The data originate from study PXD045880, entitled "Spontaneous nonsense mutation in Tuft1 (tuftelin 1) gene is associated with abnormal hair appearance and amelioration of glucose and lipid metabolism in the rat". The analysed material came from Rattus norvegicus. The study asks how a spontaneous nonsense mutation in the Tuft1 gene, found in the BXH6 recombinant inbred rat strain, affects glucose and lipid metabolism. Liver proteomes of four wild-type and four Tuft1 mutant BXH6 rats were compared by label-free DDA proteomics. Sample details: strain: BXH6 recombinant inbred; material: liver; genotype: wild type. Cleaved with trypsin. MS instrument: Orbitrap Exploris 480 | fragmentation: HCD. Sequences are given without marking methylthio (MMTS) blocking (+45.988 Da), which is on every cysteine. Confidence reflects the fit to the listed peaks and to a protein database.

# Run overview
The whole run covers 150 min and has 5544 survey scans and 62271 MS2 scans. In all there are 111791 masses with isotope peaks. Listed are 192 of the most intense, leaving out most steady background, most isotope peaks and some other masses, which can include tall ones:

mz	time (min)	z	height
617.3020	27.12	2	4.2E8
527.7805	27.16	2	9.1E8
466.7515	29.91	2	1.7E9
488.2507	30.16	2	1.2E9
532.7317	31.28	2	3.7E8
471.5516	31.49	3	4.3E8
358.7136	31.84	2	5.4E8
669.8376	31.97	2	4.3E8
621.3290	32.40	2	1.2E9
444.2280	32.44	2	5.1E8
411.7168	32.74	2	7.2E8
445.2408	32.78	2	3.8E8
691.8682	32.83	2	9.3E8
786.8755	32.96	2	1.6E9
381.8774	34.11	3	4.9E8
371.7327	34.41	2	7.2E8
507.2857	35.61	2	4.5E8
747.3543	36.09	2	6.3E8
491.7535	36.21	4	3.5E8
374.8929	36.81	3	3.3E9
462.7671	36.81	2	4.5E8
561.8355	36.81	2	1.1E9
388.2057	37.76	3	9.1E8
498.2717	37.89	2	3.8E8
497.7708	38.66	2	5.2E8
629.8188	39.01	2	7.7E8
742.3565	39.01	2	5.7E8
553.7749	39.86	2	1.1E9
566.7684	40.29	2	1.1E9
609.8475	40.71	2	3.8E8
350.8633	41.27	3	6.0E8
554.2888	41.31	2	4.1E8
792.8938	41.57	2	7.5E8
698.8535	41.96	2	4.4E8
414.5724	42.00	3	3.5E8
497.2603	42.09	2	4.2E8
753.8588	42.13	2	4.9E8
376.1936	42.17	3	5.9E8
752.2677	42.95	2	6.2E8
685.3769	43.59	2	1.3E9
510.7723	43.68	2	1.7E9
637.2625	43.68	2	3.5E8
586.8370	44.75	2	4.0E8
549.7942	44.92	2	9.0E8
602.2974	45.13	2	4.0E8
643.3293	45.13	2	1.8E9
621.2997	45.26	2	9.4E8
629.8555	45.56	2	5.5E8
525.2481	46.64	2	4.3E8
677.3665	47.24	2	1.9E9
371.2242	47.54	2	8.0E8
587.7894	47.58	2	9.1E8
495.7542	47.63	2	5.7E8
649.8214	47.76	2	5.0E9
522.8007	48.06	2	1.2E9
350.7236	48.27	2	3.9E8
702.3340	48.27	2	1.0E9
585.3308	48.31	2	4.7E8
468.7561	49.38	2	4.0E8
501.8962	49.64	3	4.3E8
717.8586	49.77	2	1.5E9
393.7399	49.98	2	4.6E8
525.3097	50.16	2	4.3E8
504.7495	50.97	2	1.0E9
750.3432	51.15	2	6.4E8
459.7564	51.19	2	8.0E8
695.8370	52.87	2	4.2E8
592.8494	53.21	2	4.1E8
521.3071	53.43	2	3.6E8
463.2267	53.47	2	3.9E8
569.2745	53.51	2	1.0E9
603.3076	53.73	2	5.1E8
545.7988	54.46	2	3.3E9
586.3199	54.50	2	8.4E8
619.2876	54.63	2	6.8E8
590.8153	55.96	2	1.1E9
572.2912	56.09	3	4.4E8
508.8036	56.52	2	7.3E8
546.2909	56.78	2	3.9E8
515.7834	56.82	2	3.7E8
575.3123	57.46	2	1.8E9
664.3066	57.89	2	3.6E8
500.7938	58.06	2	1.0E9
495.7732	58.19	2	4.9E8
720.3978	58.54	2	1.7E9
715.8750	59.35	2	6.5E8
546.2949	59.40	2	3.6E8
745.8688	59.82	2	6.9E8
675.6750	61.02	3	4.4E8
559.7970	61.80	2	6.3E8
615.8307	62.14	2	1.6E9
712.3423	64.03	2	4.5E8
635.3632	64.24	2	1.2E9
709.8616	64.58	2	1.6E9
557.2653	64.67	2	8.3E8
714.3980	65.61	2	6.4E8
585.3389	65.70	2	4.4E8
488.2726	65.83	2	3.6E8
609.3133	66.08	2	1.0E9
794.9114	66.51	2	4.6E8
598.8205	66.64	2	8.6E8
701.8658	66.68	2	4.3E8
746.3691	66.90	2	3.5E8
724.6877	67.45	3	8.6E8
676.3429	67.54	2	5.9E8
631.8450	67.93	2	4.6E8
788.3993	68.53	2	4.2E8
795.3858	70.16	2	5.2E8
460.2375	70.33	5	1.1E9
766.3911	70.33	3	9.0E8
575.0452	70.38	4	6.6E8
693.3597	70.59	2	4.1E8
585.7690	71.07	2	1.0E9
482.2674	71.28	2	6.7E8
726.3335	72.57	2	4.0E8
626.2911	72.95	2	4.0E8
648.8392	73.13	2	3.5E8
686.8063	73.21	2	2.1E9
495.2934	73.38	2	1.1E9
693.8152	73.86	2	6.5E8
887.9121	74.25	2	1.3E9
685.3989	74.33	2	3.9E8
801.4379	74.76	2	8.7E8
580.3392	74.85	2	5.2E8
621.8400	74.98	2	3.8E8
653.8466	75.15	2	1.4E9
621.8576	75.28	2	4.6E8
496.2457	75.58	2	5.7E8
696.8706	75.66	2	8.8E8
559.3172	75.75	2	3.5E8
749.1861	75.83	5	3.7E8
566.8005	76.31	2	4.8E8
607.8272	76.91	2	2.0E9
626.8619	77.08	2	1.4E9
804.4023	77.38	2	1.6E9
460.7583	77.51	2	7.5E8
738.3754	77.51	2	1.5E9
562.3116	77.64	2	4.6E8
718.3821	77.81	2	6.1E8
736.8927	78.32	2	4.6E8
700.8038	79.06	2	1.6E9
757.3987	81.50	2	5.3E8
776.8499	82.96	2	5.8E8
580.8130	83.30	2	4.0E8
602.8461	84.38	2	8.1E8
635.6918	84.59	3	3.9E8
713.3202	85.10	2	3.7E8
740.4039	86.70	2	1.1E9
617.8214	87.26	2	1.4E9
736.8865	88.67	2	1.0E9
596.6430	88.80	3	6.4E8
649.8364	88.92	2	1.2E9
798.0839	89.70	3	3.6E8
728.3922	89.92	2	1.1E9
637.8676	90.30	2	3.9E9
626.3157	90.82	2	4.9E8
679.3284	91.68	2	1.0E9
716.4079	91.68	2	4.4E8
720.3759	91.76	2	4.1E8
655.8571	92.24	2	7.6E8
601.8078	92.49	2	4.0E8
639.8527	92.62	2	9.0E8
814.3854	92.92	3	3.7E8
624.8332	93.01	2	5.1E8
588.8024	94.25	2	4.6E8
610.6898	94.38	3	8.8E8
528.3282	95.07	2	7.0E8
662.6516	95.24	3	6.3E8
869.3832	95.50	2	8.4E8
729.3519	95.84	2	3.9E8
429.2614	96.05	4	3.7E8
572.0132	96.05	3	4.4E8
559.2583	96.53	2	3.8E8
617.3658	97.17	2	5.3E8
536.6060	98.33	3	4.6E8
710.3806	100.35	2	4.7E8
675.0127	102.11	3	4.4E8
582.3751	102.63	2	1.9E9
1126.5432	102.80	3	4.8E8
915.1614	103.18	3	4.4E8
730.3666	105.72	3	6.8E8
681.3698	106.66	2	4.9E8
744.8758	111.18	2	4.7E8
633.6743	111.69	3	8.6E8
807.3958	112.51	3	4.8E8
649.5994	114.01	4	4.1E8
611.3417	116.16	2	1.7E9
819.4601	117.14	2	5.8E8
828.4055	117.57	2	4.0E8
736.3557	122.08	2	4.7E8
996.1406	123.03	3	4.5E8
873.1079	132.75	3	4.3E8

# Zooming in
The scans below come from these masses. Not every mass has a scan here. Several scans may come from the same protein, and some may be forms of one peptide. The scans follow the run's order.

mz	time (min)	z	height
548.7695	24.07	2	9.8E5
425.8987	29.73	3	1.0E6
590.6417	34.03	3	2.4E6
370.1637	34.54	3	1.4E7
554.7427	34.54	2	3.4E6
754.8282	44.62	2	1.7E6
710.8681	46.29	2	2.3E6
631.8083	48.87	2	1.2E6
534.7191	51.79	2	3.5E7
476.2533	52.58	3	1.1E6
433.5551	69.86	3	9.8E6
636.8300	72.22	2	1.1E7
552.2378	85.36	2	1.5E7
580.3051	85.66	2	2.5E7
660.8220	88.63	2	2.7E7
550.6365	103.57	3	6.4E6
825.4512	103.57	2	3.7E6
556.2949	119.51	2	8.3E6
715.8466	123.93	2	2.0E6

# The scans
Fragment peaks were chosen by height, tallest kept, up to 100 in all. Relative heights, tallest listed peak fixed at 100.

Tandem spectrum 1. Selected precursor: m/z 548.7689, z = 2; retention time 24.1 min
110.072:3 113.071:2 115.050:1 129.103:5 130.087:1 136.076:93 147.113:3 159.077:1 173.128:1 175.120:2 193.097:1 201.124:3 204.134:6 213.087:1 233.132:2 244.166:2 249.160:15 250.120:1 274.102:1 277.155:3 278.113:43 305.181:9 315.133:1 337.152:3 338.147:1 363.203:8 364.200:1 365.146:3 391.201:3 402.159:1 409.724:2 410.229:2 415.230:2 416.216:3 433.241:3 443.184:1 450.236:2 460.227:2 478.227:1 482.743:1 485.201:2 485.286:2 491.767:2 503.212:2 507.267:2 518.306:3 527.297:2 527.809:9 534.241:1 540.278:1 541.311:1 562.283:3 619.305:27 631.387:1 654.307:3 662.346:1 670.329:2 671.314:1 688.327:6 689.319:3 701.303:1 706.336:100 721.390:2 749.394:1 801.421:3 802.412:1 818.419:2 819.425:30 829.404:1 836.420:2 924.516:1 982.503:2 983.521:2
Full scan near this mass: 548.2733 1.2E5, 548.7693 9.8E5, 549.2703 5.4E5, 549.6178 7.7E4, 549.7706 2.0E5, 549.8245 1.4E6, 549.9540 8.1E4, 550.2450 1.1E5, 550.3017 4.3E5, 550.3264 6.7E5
Candidate: GGYISGEQTGK (confidence 0.99)
Protein: Peroxisomal acyl-coenzyme A oxidase 3 (Acox3, Q63448)
Assigned peaks: {"115.050": "b2", "129.103": "y1-H2O", "130.087": "y1-NH3", "136.076": "imm. Y", "147.113": "y1", "159.077": "int TG", "173.128": "int IS-CO", "201.124": "int IS", "204.134": "y2", "249.160": "int YI-CO", "250.120": "a3", "274.102": "int SGE", "277.155": "int YI", "278.113": "b3", "305.181": "y3", "363.203": "a4", "391.201": "b4", "415.230": "y4-H2O", "416.216": "y4-NH3", "433.241": "y4", "450.236": "a5", "460.227": "b5-H2O", "478.227": "b5", "482.743": "y9-H2O++", "562.283": "y5", "619.305": "y6", "688.327": "y7-H2O", "689.319": "y7-NH3", "706.336": "y7", "801.421": "y8-H2O", "819.425": "y8"}

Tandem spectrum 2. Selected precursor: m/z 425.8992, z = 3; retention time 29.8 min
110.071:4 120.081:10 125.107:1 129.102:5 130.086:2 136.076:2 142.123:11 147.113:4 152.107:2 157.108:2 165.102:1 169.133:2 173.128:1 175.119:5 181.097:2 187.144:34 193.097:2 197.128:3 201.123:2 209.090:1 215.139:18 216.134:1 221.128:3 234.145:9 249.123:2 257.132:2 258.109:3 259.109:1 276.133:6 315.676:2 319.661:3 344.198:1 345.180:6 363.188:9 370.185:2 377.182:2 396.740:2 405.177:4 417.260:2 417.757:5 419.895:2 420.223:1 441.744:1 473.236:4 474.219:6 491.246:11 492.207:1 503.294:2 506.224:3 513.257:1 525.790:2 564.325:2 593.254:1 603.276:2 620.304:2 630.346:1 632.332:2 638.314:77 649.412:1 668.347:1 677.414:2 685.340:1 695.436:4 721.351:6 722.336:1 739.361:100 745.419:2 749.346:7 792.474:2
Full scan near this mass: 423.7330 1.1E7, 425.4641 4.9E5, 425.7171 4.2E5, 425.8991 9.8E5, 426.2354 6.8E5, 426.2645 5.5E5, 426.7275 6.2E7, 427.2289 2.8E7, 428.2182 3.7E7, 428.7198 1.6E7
Candidate: QPPAHLETAVGR (confidence 0.90)
Protein: Small ribosomal subunit protein mS31 (Mrps31, B0BN56)
Assigned peaks: {"110.071": "imm. H", "157.108": "y1-H2O", "175.119": "y1", "209.090": "b2-NH3", "257.132": "b5-H2O++", "377.182": "b4-NH3", "419.895": "parent-H2O+++", "420.223": "parent-NH3+++", "441.744": "y8++", "473.236": "b9++", "503.294": "y5", "513.257": "b5-H2O", "525.790": "y10++", "632.332": "y6", "745.419": "y7"}

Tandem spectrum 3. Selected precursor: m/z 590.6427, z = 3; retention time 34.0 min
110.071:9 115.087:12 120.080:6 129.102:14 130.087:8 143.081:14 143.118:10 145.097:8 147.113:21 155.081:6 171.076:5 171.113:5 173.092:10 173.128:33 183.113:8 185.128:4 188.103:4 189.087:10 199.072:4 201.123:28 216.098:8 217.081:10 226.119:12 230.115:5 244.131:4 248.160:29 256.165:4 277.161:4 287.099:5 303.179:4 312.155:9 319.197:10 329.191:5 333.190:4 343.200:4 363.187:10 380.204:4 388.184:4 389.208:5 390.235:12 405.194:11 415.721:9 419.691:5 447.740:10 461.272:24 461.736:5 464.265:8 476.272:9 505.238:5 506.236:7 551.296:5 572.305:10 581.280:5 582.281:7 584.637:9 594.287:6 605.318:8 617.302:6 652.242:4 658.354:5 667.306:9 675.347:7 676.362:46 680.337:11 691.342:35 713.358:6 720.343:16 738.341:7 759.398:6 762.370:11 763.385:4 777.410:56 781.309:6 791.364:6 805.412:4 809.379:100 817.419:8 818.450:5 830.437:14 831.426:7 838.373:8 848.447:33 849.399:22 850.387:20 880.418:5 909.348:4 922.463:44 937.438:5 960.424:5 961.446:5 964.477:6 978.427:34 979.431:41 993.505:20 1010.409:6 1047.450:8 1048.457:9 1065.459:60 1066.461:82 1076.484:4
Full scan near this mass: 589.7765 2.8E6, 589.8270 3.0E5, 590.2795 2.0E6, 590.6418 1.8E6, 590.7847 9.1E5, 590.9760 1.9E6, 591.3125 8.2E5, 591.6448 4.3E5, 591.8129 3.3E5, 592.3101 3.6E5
Candidate: AALAHSEEIATSQAAATK (confidence 0.99)
Protein: Plectin (Plec, P30427)
Assigned peaks: {"110.071": "imm. H", "115.087": "a2", "129.102": "y1-H2O", "130.087": "y1-NH3", "143.081": "b2", "145.097": "int AT-CO", "147.113": "y1", "155.081": "int AT-H2O", "171.076": "int TS-H2O", "173.092": "int AT", "185.128": "int AL", "188.103": "int SQ-CO", "189.087": "int TS", "199.072": "int SE-H2O", "216.098": "int SQ", "217.081": "int SE", "226.119": "int AAT-H2O", "244.131": "int AAT", "248.160": "y2", "256.165": "b3", "319.197": "y3", "380.204": "y8-H2O++", "388.184": "int ATSQ", "389.208": "y8++", "390.235": "y4", "405.194": "b8++", "415.721": "y9-H2O++", "461.272": "y5", "461.736": "b9++", "464.265": "b5", "551.296": "b6", "572.305": "y6-NH3", "584.637": "parent-H2O+++", "658.354": "y7-H2O", "676.362": "y7", "680.337": "b7", "713.358": "y14-H2O++", "759.398": "y8-H2O", "777.410": "y8", "791.364": "b8-H2O", "805.412": "y16-H2O++", "809.379": "b8", "830.437": "y9-H2O", "831.426": "y9-NH3", "848.447": "y9", "922.463": "b9", "993.505": "b10"}
Probable co-eluting peptide: ISEEDELDTK (2+, m/z 589.78): b2 201.123, y3 363.187, y4 476.272, y5 605.318, y6 720.343, y8 978.427, y9 1065.459

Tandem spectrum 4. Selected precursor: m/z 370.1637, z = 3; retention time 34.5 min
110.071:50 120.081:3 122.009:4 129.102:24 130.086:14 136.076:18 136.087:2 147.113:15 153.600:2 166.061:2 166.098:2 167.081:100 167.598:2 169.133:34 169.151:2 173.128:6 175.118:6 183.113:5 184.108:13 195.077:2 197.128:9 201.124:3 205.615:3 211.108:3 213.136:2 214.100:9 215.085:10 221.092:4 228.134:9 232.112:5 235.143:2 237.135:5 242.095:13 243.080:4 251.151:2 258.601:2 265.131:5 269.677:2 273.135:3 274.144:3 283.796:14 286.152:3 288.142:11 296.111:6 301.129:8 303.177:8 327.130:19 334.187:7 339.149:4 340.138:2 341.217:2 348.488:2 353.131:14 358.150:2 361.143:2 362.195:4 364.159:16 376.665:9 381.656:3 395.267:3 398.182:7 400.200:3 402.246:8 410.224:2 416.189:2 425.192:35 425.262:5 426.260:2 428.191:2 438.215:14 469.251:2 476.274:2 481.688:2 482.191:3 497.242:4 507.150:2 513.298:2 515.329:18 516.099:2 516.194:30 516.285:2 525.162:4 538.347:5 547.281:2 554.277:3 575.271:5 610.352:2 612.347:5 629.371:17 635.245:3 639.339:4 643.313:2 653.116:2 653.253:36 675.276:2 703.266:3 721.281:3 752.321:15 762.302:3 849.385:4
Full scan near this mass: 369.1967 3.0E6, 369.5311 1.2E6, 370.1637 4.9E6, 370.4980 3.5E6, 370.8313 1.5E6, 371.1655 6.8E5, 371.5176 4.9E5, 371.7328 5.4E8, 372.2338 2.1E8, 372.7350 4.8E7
Candidate: QMPVHYGCK (confidence 0.99)
Protein: 2-oxoisovalerate dehydrogenase subunit alpha, mitochondrial (Bckdha, P11960)
Assigned peaks: {"110.071": "imm. H", "129.102": "y1-H2O", "130.086": "y1-NH3", "136.076": "imm. Y", "147.113": "y1", "169.133": "int PV-CO", "197.128": "int PV", "221.092": "int YG", "232.112": "a2", "237.135": "int VH", "242.095": "b2-H2O", "243.080": "b2-NH3", "258.601": "y4++", "273.135": "int HY-CO", "283.796": "y7+++", "288.142": "b5-H2O++", "296.111": "y2", "301.129": "int HY", "327.130": "y5++", "334.187": "int PVH", "339.149": "b3-H2O", "353.131": "y3", "358.150": "int HYG", "364.159": "parent-H2O+++", "376.665": "y6++", "398.182": "b7-H2O++", "400.200": "int VHY", "425.192": "y7++", "438.215": "b4-H2O", "481.688": "b8++", "507.150": "int HYGC", "516.194": "y4", "575.271": "b5-H2O", "653.253": "y5", "703.266": "int PVHYGC", "752.321": "y6"}

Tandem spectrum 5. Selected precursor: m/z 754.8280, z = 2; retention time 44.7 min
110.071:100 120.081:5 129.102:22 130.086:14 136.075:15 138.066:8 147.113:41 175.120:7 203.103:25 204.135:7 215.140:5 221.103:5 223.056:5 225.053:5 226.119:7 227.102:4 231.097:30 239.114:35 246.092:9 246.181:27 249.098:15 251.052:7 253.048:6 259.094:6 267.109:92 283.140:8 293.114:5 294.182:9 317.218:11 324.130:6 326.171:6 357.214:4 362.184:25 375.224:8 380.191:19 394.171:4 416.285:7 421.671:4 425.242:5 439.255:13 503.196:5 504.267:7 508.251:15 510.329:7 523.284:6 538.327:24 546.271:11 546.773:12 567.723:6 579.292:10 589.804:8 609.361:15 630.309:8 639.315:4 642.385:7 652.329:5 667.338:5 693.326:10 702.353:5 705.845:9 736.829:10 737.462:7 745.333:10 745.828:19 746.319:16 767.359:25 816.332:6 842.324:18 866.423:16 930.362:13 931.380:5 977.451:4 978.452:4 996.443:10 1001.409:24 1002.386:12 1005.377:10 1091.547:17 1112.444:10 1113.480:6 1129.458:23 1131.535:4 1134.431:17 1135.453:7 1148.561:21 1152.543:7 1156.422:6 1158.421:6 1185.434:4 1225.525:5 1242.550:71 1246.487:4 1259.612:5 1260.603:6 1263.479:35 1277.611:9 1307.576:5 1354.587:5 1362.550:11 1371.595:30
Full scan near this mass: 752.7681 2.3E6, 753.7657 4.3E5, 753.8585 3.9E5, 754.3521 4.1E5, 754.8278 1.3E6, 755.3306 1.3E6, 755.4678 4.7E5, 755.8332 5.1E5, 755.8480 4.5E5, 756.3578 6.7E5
Candidate: HELQANCYEEVK (confidence 0.99)
Protein: Cofilin-1 (Cfl1, P45592)
Assigned peaks: {"110.071": "imm. H", "129.102": "y1-H2O", "130.086": "y1-NH3", "136.075": "imm. Y", "147.113": "y1", "231.097": "int EE-CO", "239.114": "a2", "246.181": "y2", "249.098": "b2-H2O", "259.094": "int EE", "267.109": "b2", "293.114": "int YE", "357.214": "y3-H2O", "362.184": "b3-H2O", "375.224": "y3", "380.191": "b3", "421.671": "b7++", "503.196": "b8++", "504.267": "y4", "508.251": "b4", "567.723": "b9++", "579.292": "b5", "667.338": "y5", "693.326": "b6", "745.828": "parent-H2O++", "746.319": "parent-NH3++", "816.332": "y6", "842.324": "b7", "930.362": "y7", "1001.409": "y8", "1005.377": "b8", "1112.444": "y9-NH3", "1129.458": "y9", "1134.431": "b9", "1225.525": "y10-NH3", "1242.550": "y10", "1263.479": "b10", "1354.587": "y11-NH3", "1362.550": "b11", "1371.595": "y11"}

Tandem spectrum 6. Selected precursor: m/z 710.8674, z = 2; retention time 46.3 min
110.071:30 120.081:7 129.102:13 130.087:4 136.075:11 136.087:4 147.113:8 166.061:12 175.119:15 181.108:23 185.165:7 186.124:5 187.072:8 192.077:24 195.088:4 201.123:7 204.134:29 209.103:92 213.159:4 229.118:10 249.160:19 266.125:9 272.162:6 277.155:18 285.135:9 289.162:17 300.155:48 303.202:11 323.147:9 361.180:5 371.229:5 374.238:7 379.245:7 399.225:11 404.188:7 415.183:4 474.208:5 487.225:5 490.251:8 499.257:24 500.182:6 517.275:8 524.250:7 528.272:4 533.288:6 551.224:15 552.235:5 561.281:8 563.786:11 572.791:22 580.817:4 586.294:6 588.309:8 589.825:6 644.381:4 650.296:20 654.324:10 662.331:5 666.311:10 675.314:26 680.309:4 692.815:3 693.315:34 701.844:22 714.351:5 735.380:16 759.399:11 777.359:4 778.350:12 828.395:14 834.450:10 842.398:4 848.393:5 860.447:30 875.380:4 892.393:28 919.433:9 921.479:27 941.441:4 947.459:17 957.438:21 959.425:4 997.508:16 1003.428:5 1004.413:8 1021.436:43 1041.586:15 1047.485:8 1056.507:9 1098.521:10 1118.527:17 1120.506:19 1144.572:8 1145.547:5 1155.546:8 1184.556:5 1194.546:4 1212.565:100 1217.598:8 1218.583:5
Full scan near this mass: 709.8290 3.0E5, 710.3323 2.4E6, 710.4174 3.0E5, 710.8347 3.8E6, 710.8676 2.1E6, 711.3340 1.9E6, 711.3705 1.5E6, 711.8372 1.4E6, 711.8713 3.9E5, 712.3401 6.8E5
Candidate: LYFHTDAAQAVGK (confidence 0.99)
Protein: Cysteine desulfurase (Nfs1, Q99P39)
Assigned peaks: {"110.071": "imm. H", "120.081": "imm. F", "129.102": "y1-H2O", "130.087": "y1-NH3", "136.075": "imm. Y", "147.113": "y1", "186.124": "y2-H2O", "204.134": "y2", "249.160": "a2", "277.155": "b2", "303.202": "y3", "374.238": "y4", "490.251": "y10-H2O++", "499.257": "y10++", "524.250": "b9++", "533.288": "a4", "561.281": "b4", "563.786": "y11-H2O++", "572.791": "y11++", "654.324": "y12++", "662.331": "b5", "759.399": "y8", "777.359": "b6", "848.393": "b7", "860.447": "y9", "919.433": "b8", "997.508": "y10", "1047.485": "b9", "1118.527": "b10", "1144.572": "y11", "1217.598": "b11"}
Probable co-eluting peptide: ADIVENQVM[Oxidation]DNR (2+, m/z 710.33): y1 175.119, b2 187.072, y2 289.162, b3 300.155, b4 399.225, y3 404.188, y4 551.224, y5 650.296, y6 778.350, y7 892.393, y8 1021.436, y9 1120.506

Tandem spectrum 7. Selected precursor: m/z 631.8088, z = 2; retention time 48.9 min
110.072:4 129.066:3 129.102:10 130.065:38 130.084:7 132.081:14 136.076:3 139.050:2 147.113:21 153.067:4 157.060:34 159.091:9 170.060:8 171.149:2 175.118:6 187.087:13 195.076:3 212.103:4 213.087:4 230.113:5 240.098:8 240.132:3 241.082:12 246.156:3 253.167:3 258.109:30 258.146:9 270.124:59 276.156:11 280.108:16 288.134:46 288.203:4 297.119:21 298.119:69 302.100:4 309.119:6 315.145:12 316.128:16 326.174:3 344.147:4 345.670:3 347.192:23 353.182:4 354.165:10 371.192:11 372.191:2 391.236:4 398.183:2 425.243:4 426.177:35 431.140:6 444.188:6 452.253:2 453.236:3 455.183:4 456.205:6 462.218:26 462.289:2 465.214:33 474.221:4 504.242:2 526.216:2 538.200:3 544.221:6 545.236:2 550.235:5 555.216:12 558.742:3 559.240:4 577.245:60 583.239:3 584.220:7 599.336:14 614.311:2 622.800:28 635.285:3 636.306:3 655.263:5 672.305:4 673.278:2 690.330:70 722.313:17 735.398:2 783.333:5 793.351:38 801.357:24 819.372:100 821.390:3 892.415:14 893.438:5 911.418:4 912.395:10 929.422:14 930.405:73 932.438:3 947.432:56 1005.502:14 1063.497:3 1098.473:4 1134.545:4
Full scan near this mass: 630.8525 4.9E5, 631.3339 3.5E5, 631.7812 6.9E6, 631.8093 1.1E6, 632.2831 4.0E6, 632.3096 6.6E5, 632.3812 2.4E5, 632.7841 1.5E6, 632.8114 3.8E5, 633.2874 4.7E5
Candidate: QELVASMEEAR (confidence 0.99)
Protein: Plectin (Plec, P30427)
Assigned peaks: {"175.118": "y1", "230.113": "a2", "240.098": "b2-H2O", "241.082": "b2-NH3", "246.156": "y2", "258.109": "b2", "353.182": "b3-H2O", "354.165": "b3-NH3", "371.192": "b3", "452.253": "b4-H2O", "453.236": "b4-NH3", "504.242": "y4", "622.800": "parent-H2O++", "635.285": "y5", "722.313": "y6", "793.351": "y7", "892.415": "y8", "1005.502": "y9", "1134.545": "y10"}
Probable co-eluting peptide: EWQELDDAEK (2+, m/z 631.78): y1 147.113, y2 276.156, b2 316.128, y3 347.192, b3 444.188, y4 462.218, y5 577.245, y6 690.330, y7 819.372, y8 947.432

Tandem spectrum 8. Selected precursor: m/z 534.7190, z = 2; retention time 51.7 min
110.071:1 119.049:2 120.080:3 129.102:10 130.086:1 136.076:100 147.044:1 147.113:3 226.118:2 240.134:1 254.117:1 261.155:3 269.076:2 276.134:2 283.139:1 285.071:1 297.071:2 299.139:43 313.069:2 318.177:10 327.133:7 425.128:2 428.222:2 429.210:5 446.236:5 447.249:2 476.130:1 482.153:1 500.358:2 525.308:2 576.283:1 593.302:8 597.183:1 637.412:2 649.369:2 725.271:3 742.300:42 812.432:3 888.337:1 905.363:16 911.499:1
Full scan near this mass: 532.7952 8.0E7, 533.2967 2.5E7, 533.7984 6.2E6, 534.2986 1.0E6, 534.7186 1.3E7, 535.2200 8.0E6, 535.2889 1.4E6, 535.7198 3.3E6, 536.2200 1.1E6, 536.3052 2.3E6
Candidate: YYCFQGNK (confidence 0.99)
Protein: Hemopexin (Hpx, P20059)
Assigned peaks: {"120.080": "imm. F", "129.102": "y1-H2O", "130.086": "y1-NH3", "136.076": "imm. Y", "147.113": "y1", "261.155": "y2", "269.076": "int CF-CO", "276.134": "int FQ", "285.071": "int YC-CO", "297.071": "int CF", "299.139": "a2", "313.069": "int YC", "318.177": "y3", "327.133": "b2", "425.128": "int CFQ", "428.222": "y4-H2O", "429.210": "y4-NH3", "446.236": "y4", "476.130": "b3", "482.153": "int CFQG", "576.283": "y5-NH3", "593.302": "y5", "725.271": "y6-NH3", "742.300": "y6", "888.337": "y7-NH3", "905.363": "y7"}

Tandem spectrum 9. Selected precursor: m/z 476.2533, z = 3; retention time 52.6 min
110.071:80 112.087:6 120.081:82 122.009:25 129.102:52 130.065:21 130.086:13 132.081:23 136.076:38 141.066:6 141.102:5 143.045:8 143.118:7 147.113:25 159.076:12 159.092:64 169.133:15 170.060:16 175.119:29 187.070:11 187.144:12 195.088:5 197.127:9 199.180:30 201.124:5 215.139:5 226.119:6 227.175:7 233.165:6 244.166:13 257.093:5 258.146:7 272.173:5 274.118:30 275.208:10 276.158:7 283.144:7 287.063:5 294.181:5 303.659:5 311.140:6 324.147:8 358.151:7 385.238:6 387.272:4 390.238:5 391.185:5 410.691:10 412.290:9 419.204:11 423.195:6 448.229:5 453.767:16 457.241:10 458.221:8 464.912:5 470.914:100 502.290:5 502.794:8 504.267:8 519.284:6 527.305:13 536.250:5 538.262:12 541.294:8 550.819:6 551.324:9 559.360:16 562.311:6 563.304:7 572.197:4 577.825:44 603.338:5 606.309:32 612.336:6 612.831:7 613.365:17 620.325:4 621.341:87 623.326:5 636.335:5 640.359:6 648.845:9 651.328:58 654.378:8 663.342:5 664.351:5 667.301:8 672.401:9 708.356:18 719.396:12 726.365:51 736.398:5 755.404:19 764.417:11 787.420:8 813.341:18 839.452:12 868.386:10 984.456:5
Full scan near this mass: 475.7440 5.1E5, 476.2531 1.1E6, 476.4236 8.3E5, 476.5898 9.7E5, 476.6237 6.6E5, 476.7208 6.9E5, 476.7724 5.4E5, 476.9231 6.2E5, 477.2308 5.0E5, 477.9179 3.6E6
Candidate: KAVLFCLSEDKK (confidence 0.99)
Protein: Cofilin-1 (Cfl1, P45592)
Assigned peaks: {"120.081": "imm. F", "129.102": "y1-H2O", "130.086": "y1-NH3", "141.102": "b3-H2O++", "147.113": "y1", "275.208": "y2", "303.659": "y5++", "390.238": "y3", "412.290": "b4", "519.284": "y4", "559.360": "b5", "606.309": "y5", "708.356": "b6", "719.396": "y6", "868.386": "y7"}

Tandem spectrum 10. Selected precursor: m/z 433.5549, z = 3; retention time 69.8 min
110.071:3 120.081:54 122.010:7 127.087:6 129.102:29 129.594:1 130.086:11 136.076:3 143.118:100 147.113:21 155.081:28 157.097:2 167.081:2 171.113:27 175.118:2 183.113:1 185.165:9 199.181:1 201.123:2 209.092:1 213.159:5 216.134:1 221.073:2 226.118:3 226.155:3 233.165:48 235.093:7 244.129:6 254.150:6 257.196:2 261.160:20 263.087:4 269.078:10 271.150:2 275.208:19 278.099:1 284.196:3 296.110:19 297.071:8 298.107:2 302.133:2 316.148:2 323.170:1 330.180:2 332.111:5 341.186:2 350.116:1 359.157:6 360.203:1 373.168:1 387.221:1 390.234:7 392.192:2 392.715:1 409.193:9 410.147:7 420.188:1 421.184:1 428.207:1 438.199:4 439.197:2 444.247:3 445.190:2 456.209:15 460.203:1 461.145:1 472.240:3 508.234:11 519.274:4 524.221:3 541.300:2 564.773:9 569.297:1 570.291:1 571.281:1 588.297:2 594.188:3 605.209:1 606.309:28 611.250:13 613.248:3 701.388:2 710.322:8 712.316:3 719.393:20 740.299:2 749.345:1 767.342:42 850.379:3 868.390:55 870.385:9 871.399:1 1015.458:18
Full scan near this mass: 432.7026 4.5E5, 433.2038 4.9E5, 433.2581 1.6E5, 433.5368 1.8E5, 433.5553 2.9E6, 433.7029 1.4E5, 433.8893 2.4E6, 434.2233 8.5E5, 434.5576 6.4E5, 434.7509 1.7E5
Relative to scan 9, this peptide measures about 128.10 Da lighter. Shared peaks include that scan's y1, y2, y3, y4, y5, y6 and y7. Shifted by that mass: scan 9's b4 to 284.196 (b3 here).
Candidate: AVLFCLSEDKK (confidence 0.99)
Protein: Cofilin-1 (Cfl1, P45592)
Assigned peaks: {"120.081": "imm. F", "129.102": "y1-H2O", "129.594": "y2-NH3++", "130.086": "y1-NH3", "143.118": "a2", "147.113": "y1", "171.113": "b2", "183.113": "int LS-H2O", "185.165": "int VL-CO", "201.123": "int LS", "213.159": "int VL", "216.134": "int DK-CO", "233.165": "int LF-CO", "235.093": "int CL-CO", "244.129": "int DK", "257.196": "y2-H2O", "261.160": "int LF", "263.087": "int CL", "269.078": "int FC-CO", "275.208": "y2", "284.196": "b3", "297.071": "int FC", "332.111": "int SED", "360.203": "y6++", "390.234": "y3", "445.190": "int LSED", "460.203": "int SEDK", "508.234": "y8++", "519.274": "y4", "564.773": "y9++", "588.297": "y5-H2O", "606.309": "y5", "701.388": "y6-H2O", "719.393": "y6", "850.379": "y7-H2O", "868.390": "y7", "1015.458": "y8"}

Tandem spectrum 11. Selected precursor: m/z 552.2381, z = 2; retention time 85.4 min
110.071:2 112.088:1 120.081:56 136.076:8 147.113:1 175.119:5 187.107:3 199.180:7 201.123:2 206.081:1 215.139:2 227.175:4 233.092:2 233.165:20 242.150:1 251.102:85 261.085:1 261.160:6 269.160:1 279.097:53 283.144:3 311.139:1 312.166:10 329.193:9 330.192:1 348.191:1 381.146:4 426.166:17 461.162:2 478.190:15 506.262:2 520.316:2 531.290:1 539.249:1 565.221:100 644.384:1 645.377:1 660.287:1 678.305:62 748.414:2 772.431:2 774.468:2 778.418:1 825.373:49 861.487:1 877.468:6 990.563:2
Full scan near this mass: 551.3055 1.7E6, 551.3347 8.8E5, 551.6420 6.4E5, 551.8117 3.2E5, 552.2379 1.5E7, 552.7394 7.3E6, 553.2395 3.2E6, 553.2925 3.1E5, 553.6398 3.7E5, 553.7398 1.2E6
Candidate: DYFISCPGR (confidence 0.99)
Protein: Hemopexin (Hpx, P20059)
Assigned peaks: {"112.088": "imm. R-NH3", "120.081": "imm. F", "136.076": "imm. Y", "175.119": "y1", "201.123": "int IS", "233.165": "int FI-CO", "251.102": "a2", "261.085": "b2-H2O", "261.160": "int FI", "279.097": "b2", "283.144": "int YF-CO", "311.139": "int YF", "312.166": "y3-NH3", "329.193": "y3", "348.191": "int FIS", "426.166": "b3", "461.162": "y4-NH3", "478.190": "y4", "539.249": "b4", "565.221": "y5", "678.305": "y6", "825.373": "y7"}

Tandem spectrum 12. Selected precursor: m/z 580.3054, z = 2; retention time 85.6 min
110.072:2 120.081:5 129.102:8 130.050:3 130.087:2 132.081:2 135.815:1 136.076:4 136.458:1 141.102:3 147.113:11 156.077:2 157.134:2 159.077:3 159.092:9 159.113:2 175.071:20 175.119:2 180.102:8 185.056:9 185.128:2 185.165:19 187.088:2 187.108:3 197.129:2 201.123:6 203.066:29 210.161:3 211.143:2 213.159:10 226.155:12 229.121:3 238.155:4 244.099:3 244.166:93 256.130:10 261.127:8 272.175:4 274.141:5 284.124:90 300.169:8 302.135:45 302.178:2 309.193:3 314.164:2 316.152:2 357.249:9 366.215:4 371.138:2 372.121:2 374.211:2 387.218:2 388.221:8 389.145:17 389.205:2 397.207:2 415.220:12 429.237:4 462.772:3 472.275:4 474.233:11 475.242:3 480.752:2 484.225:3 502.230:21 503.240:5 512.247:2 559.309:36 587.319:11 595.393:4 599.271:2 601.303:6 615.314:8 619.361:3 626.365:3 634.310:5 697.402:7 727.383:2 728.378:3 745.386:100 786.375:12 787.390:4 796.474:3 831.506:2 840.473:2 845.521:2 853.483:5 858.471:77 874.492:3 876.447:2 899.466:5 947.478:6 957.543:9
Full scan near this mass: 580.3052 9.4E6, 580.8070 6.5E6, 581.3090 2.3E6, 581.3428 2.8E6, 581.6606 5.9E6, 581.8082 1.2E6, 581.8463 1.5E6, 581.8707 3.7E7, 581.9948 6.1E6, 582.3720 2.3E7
Candidate: DSVLWSDIPK (confidence 0.99)
Protein: Peroxisomal acyl-coenzyme A oxidase 3 (Acox3, Q63448)
Assigned peaks: {"129.102": "y1-H2O", "130.087": "y1-NH3", "147.113": "y1", "159.092": "imm. W", "159.113": "int SV-CO", "175.071": "a2", "185.056": "b2-H2O", "185.165": "int VL-CO", "187.108": "int SV", "203.066": "b2", "211.143": "int IP", "213.159": "int VL", "226.155": "y2-H2O", "244.166": "y2", "272.175": "int LW-CO", "274.141": "a3", "284.124": "b3-H2O", "300.169": "int LW", "302.135": "b3", "316.152": "int SDI", "357.249": "y3", "371.138": "int WSD-H2O", "389.145": "int WSD", "397.207": "b4-H2O", "415.220": "b4", "472.275": "y4", "502.230": "int LWSD", "559.309": "y5", "601.303": "b5", "727.383": "y6-H2O", "745.386": "y6", "858.471": "y7", "957.543": "y8"}

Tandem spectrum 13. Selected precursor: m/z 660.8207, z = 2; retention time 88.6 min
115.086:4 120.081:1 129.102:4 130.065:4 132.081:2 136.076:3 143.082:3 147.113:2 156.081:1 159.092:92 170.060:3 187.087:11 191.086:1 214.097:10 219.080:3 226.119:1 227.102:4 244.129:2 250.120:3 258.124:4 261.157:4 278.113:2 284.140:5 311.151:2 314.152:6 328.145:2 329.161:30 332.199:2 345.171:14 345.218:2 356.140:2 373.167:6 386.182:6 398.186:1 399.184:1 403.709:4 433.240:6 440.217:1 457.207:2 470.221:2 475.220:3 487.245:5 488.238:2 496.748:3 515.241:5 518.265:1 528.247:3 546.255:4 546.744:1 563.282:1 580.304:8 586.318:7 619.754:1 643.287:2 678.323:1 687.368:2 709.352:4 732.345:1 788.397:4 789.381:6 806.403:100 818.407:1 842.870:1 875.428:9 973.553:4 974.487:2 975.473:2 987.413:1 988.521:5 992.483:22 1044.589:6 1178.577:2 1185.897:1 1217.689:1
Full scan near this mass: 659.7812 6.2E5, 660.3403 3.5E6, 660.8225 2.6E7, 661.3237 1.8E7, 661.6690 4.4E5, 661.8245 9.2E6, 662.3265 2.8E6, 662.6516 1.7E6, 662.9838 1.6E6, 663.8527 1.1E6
Candidate: AAWWPEFTANK (confidence 0.99)
Protein: Peroxisomal acyl-coenzyme A oxidase 3 (Acox3, Q63448)
Assigned peaks: {"115.086": "a2", "120.081": "imm. F", "129.102": "y1-H2O", "143.082": "b2", "147.113": "y1", "159.092": "imm. W", "227.102": "int PE", "244.129": "y2-NH3", "258.124": "int AW", "261.157": "y2", "284.140": "int WP", "311.151": "b3-H2O", "329.161": "b3", "332.199": "y3", "345.171": "int WW-CO", "373.167": "int WW", "403.709": "y7++", "433.240": "y4", "470.221": "int WWP", "475.220": "int PEFT", "487.245": "a4", "488.238": "y8-NH3++", "496.748": "y8++", "515.241": "b4", "546.255": "int PEFTA", "563.282": "y5-NH3", "580.304": "y5", "709.352": "y6", "788.397": "y7-H2O", "789.381": "y7-NH3", "806.403": "y7", "974.487": "y8-H2O", "975.473": "y8-NH3", "992.483": "y8", "1178.577": "y9"}

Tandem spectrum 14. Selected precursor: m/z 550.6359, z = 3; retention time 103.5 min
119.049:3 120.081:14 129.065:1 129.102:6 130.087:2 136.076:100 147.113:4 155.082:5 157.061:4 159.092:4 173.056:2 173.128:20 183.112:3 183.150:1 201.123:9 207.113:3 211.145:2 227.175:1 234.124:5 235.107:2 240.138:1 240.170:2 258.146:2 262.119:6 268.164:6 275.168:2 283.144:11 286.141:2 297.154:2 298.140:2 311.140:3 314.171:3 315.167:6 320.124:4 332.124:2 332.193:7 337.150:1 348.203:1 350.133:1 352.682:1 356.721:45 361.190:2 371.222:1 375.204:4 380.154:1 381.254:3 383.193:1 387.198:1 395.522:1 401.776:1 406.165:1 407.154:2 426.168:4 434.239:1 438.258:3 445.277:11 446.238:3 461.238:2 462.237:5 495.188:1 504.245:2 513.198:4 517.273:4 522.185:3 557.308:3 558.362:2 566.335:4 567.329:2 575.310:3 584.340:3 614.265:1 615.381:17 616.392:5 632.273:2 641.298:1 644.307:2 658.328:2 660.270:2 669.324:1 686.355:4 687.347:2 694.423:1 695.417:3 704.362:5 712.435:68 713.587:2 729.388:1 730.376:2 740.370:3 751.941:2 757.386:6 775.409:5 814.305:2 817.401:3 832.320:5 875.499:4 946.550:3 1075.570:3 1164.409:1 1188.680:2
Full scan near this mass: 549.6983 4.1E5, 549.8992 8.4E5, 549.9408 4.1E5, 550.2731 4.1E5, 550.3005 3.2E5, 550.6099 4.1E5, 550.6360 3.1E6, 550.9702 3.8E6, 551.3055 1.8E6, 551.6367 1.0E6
Candidate: TVNFLEAYPGILGQK (confidence 0.99)
Protein: Peroxisomal acyl-coenzyme A oxidase 3 (Acox3, Q63448)
Assigned peaks: {"120.081": "imm. F", "129.102": "y1-H2O", "130.087": "y1-NH3", "136.076": "imm. Y", "147.113": "y1", "155.082": "int PG", "173.128": "a2", "183.112": "b2-H2O", "201.123": "b2", "207.113": "int AY-CO", "227.175": "int IL", "234.124": "int NF-CO", "235.107": "int AY", "258.146": "y2-NH3", "262.119": "int NF", "268.164": "int PGI", "275.168": "y2", "297.154": "b3-H2O", "298.140": "b3-NH3", "314.171": "int LEA", "315.167": "b3", "332.193": "y3", "348.203": "y7-NH3++", "356.721": "y7++", "361.190": "int VNF", "375.204": "int NFL", "434.239": "a4", "438.258": "y8++", "445.277": "y4", "461.238": "int FLEA", "462.237": "b4", "504.245": "int NFLE", "557.308": "b5-H2O", "558.362": "y5", "575.310": "b5", "615.381": "y6", "686.355": "b6-H2O", "695.417": "y7-NH3", "704.362": "b6", "712.435": "y7", "757.386": "b7-H2O", "775.409": "b7", "875.499": "y8", "946.550": "y9", "1075.570": "y10", "1188.680": "y11"}

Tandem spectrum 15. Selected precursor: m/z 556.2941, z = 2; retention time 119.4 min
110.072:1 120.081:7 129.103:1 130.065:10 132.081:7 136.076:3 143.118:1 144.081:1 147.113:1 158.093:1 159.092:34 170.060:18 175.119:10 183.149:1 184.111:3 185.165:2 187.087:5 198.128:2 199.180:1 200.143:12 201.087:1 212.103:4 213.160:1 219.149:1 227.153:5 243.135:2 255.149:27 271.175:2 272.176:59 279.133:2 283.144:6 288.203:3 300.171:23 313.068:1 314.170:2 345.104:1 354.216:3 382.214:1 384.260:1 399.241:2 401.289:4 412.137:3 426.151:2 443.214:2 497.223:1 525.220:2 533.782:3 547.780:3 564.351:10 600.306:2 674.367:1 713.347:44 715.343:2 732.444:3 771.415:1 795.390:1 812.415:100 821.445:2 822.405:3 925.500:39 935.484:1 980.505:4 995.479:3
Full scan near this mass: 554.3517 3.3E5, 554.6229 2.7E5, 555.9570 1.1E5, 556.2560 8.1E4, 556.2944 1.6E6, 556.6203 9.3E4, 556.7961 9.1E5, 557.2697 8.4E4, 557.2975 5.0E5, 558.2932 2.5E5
Candidate: WLVCYLLR (confidence 0.99)
Protein: Peroxisomal acyl-coenzyme A oxidase 3 (Acox3, Q63448)
Assigned peaks: {"136.076": "imm. Y", "158.093": "y1-NH3", "159.092": "imm. W", "175.119": "y1", "185.165": "int LV-CO", "213.160": "int LV", "271.175": "y2-NH3", "272.176": "a2", "288.203": "y2", "300.171": "b2", "313.068": "int CY", "384.260": "y3-NH3", "399.241": "b3", "401.289": "y3", "412.137": "int VCY", "426.151": "int CYL", "525.220": "int LVCY", "547.780": "parent-NH3++", "564.351": "y4", "713.347": "y5", "795.390": "y6-NH3", "812.415": "y6", "925.500": "y7"}

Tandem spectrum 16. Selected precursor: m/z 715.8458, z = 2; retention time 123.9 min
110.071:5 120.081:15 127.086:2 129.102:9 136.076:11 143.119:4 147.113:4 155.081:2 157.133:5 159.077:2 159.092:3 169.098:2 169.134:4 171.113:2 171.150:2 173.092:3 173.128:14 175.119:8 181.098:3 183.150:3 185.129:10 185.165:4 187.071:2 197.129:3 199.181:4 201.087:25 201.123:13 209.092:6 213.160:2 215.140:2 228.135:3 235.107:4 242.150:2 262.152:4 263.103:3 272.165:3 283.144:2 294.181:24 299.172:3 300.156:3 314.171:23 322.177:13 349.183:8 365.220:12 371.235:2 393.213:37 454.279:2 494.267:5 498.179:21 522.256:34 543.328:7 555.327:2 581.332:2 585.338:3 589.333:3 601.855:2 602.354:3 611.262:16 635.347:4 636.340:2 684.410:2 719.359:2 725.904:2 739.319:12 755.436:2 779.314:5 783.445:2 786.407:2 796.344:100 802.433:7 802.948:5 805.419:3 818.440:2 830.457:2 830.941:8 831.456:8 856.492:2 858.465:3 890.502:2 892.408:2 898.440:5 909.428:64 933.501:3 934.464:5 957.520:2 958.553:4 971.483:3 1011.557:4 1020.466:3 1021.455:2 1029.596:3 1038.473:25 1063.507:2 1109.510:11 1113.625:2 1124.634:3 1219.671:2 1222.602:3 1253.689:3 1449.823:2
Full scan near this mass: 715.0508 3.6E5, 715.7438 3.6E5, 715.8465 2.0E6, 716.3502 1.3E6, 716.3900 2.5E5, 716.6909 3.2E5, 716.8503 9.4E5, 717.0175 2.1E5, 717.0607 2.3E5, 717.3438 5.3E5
Candidate: [Gln->pyro-Glu]-QPIAEIGQICSSR (confidence 0.99)
Protein: Cysteine desulfurase (Nfs1, Q99P39)
Assigned peaks: {"143.119": "int IG-CO", "157.133": "int IA-CO", "171.113": "int IG", "173.092": "int AE-CO", "175.119": "y1", "181.098": "a2", "185.129": "int IA", "201.087": "int AE", "209.092": "b2", "242.150": "int QI", "262.152": "y2", "294.181": "a3", "299.172": "int IGQ", "300.156": "int EIG", "314.171": "int IAE", "322.177": "b3", "349.183": "y3", "365.220": "a4", "393.213": "b4", "498.179": "y4", "522.256": "b5", "581.332": "int PIAEIG", "611.262": "y5", "635.347": "b6", "739.319": "y6", "779.314": "y7-NH3", "796.344": "y7", "892.408": "y8-NH3", "909.428": "y8", "933.501": "b9", "1020.466": "y9-H2O", "1021.455": "y9-NH3", "1038.473": "y9", "1109.510": "y10", "1222.602": "y11"}

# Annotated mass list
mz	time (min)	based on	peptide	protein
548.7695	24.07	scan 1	GGYISGEQTGK	Acox3
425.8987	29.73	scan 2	QPPAHLETAVGR	Mrps31
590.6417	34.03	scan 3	AALAHSEEIATSQAAATK	Plec
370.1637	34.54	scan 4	QMPVHYGCK	Bckdha
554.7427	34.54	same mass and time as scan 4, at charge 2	QMPVHYGCK	Bckdha
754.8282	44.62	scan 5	HELQANCYEEVK	Cfl1
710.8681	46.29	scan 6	LYFHTDAAQAVGK	Nfs1
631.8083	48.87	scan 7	QELVASMEEAR	Plec
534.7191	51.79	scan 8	YYCFQGNK	Hpx
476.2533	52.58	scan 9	KAVLFCLSEDKK	Cfl1
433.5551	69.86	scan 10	AVLFCLSEDKK	Cfl1
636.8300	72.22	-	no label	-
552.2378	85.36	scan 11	DYFISCPGR	Hpx
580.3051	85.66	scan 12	DSVLWSDIPK	Acox3
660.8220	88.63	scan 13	AAWWPEFTANK	Acox3
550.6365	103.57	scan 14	TVNFLEAYPGILGQK	Acox3
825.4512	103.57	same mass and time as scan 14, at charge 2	TVNFLEAYPGILGQK	Acox3
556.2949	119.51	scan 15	WLVCYLLR	Acox3
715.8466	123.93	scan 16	[Gln->pyro-Glu]-QPIAEIGQICSSR	Nfs1

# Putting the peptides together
- Scans 1, 12, 13, 14 and 15: 5 peptides of Peroxisomal acyl-coenzyme A oxidase 3 (Acox3, Q63448). These scans cover residues 9-18, 485-499, 520-527, 610-620 and 680-690 of its 700 residues.
- Scans 3 and 7: 2 peptides of Plectin (Plec, P30427). These scans cover residues 2686-2696 and 2747-2764 of its 4687 residues.
- Scans 5, 9 and 10: 3 peptides of Cofilin-1 (Cfl1, P45592). These scans cover residues 34-45 and 133-144 of its 166 residues.
- Scans 6 and 16: 2 peptides of Cysteine desulfurase (Nfs1, Q99P39). These scans cover residues 207-219 and 221-233 of its 451 residues.
- Scans 8 and 11: 2 peptides of Hemopexin (Hpx, P20059). These scans cover residues 197-204 and 225-233 of its 460 residues.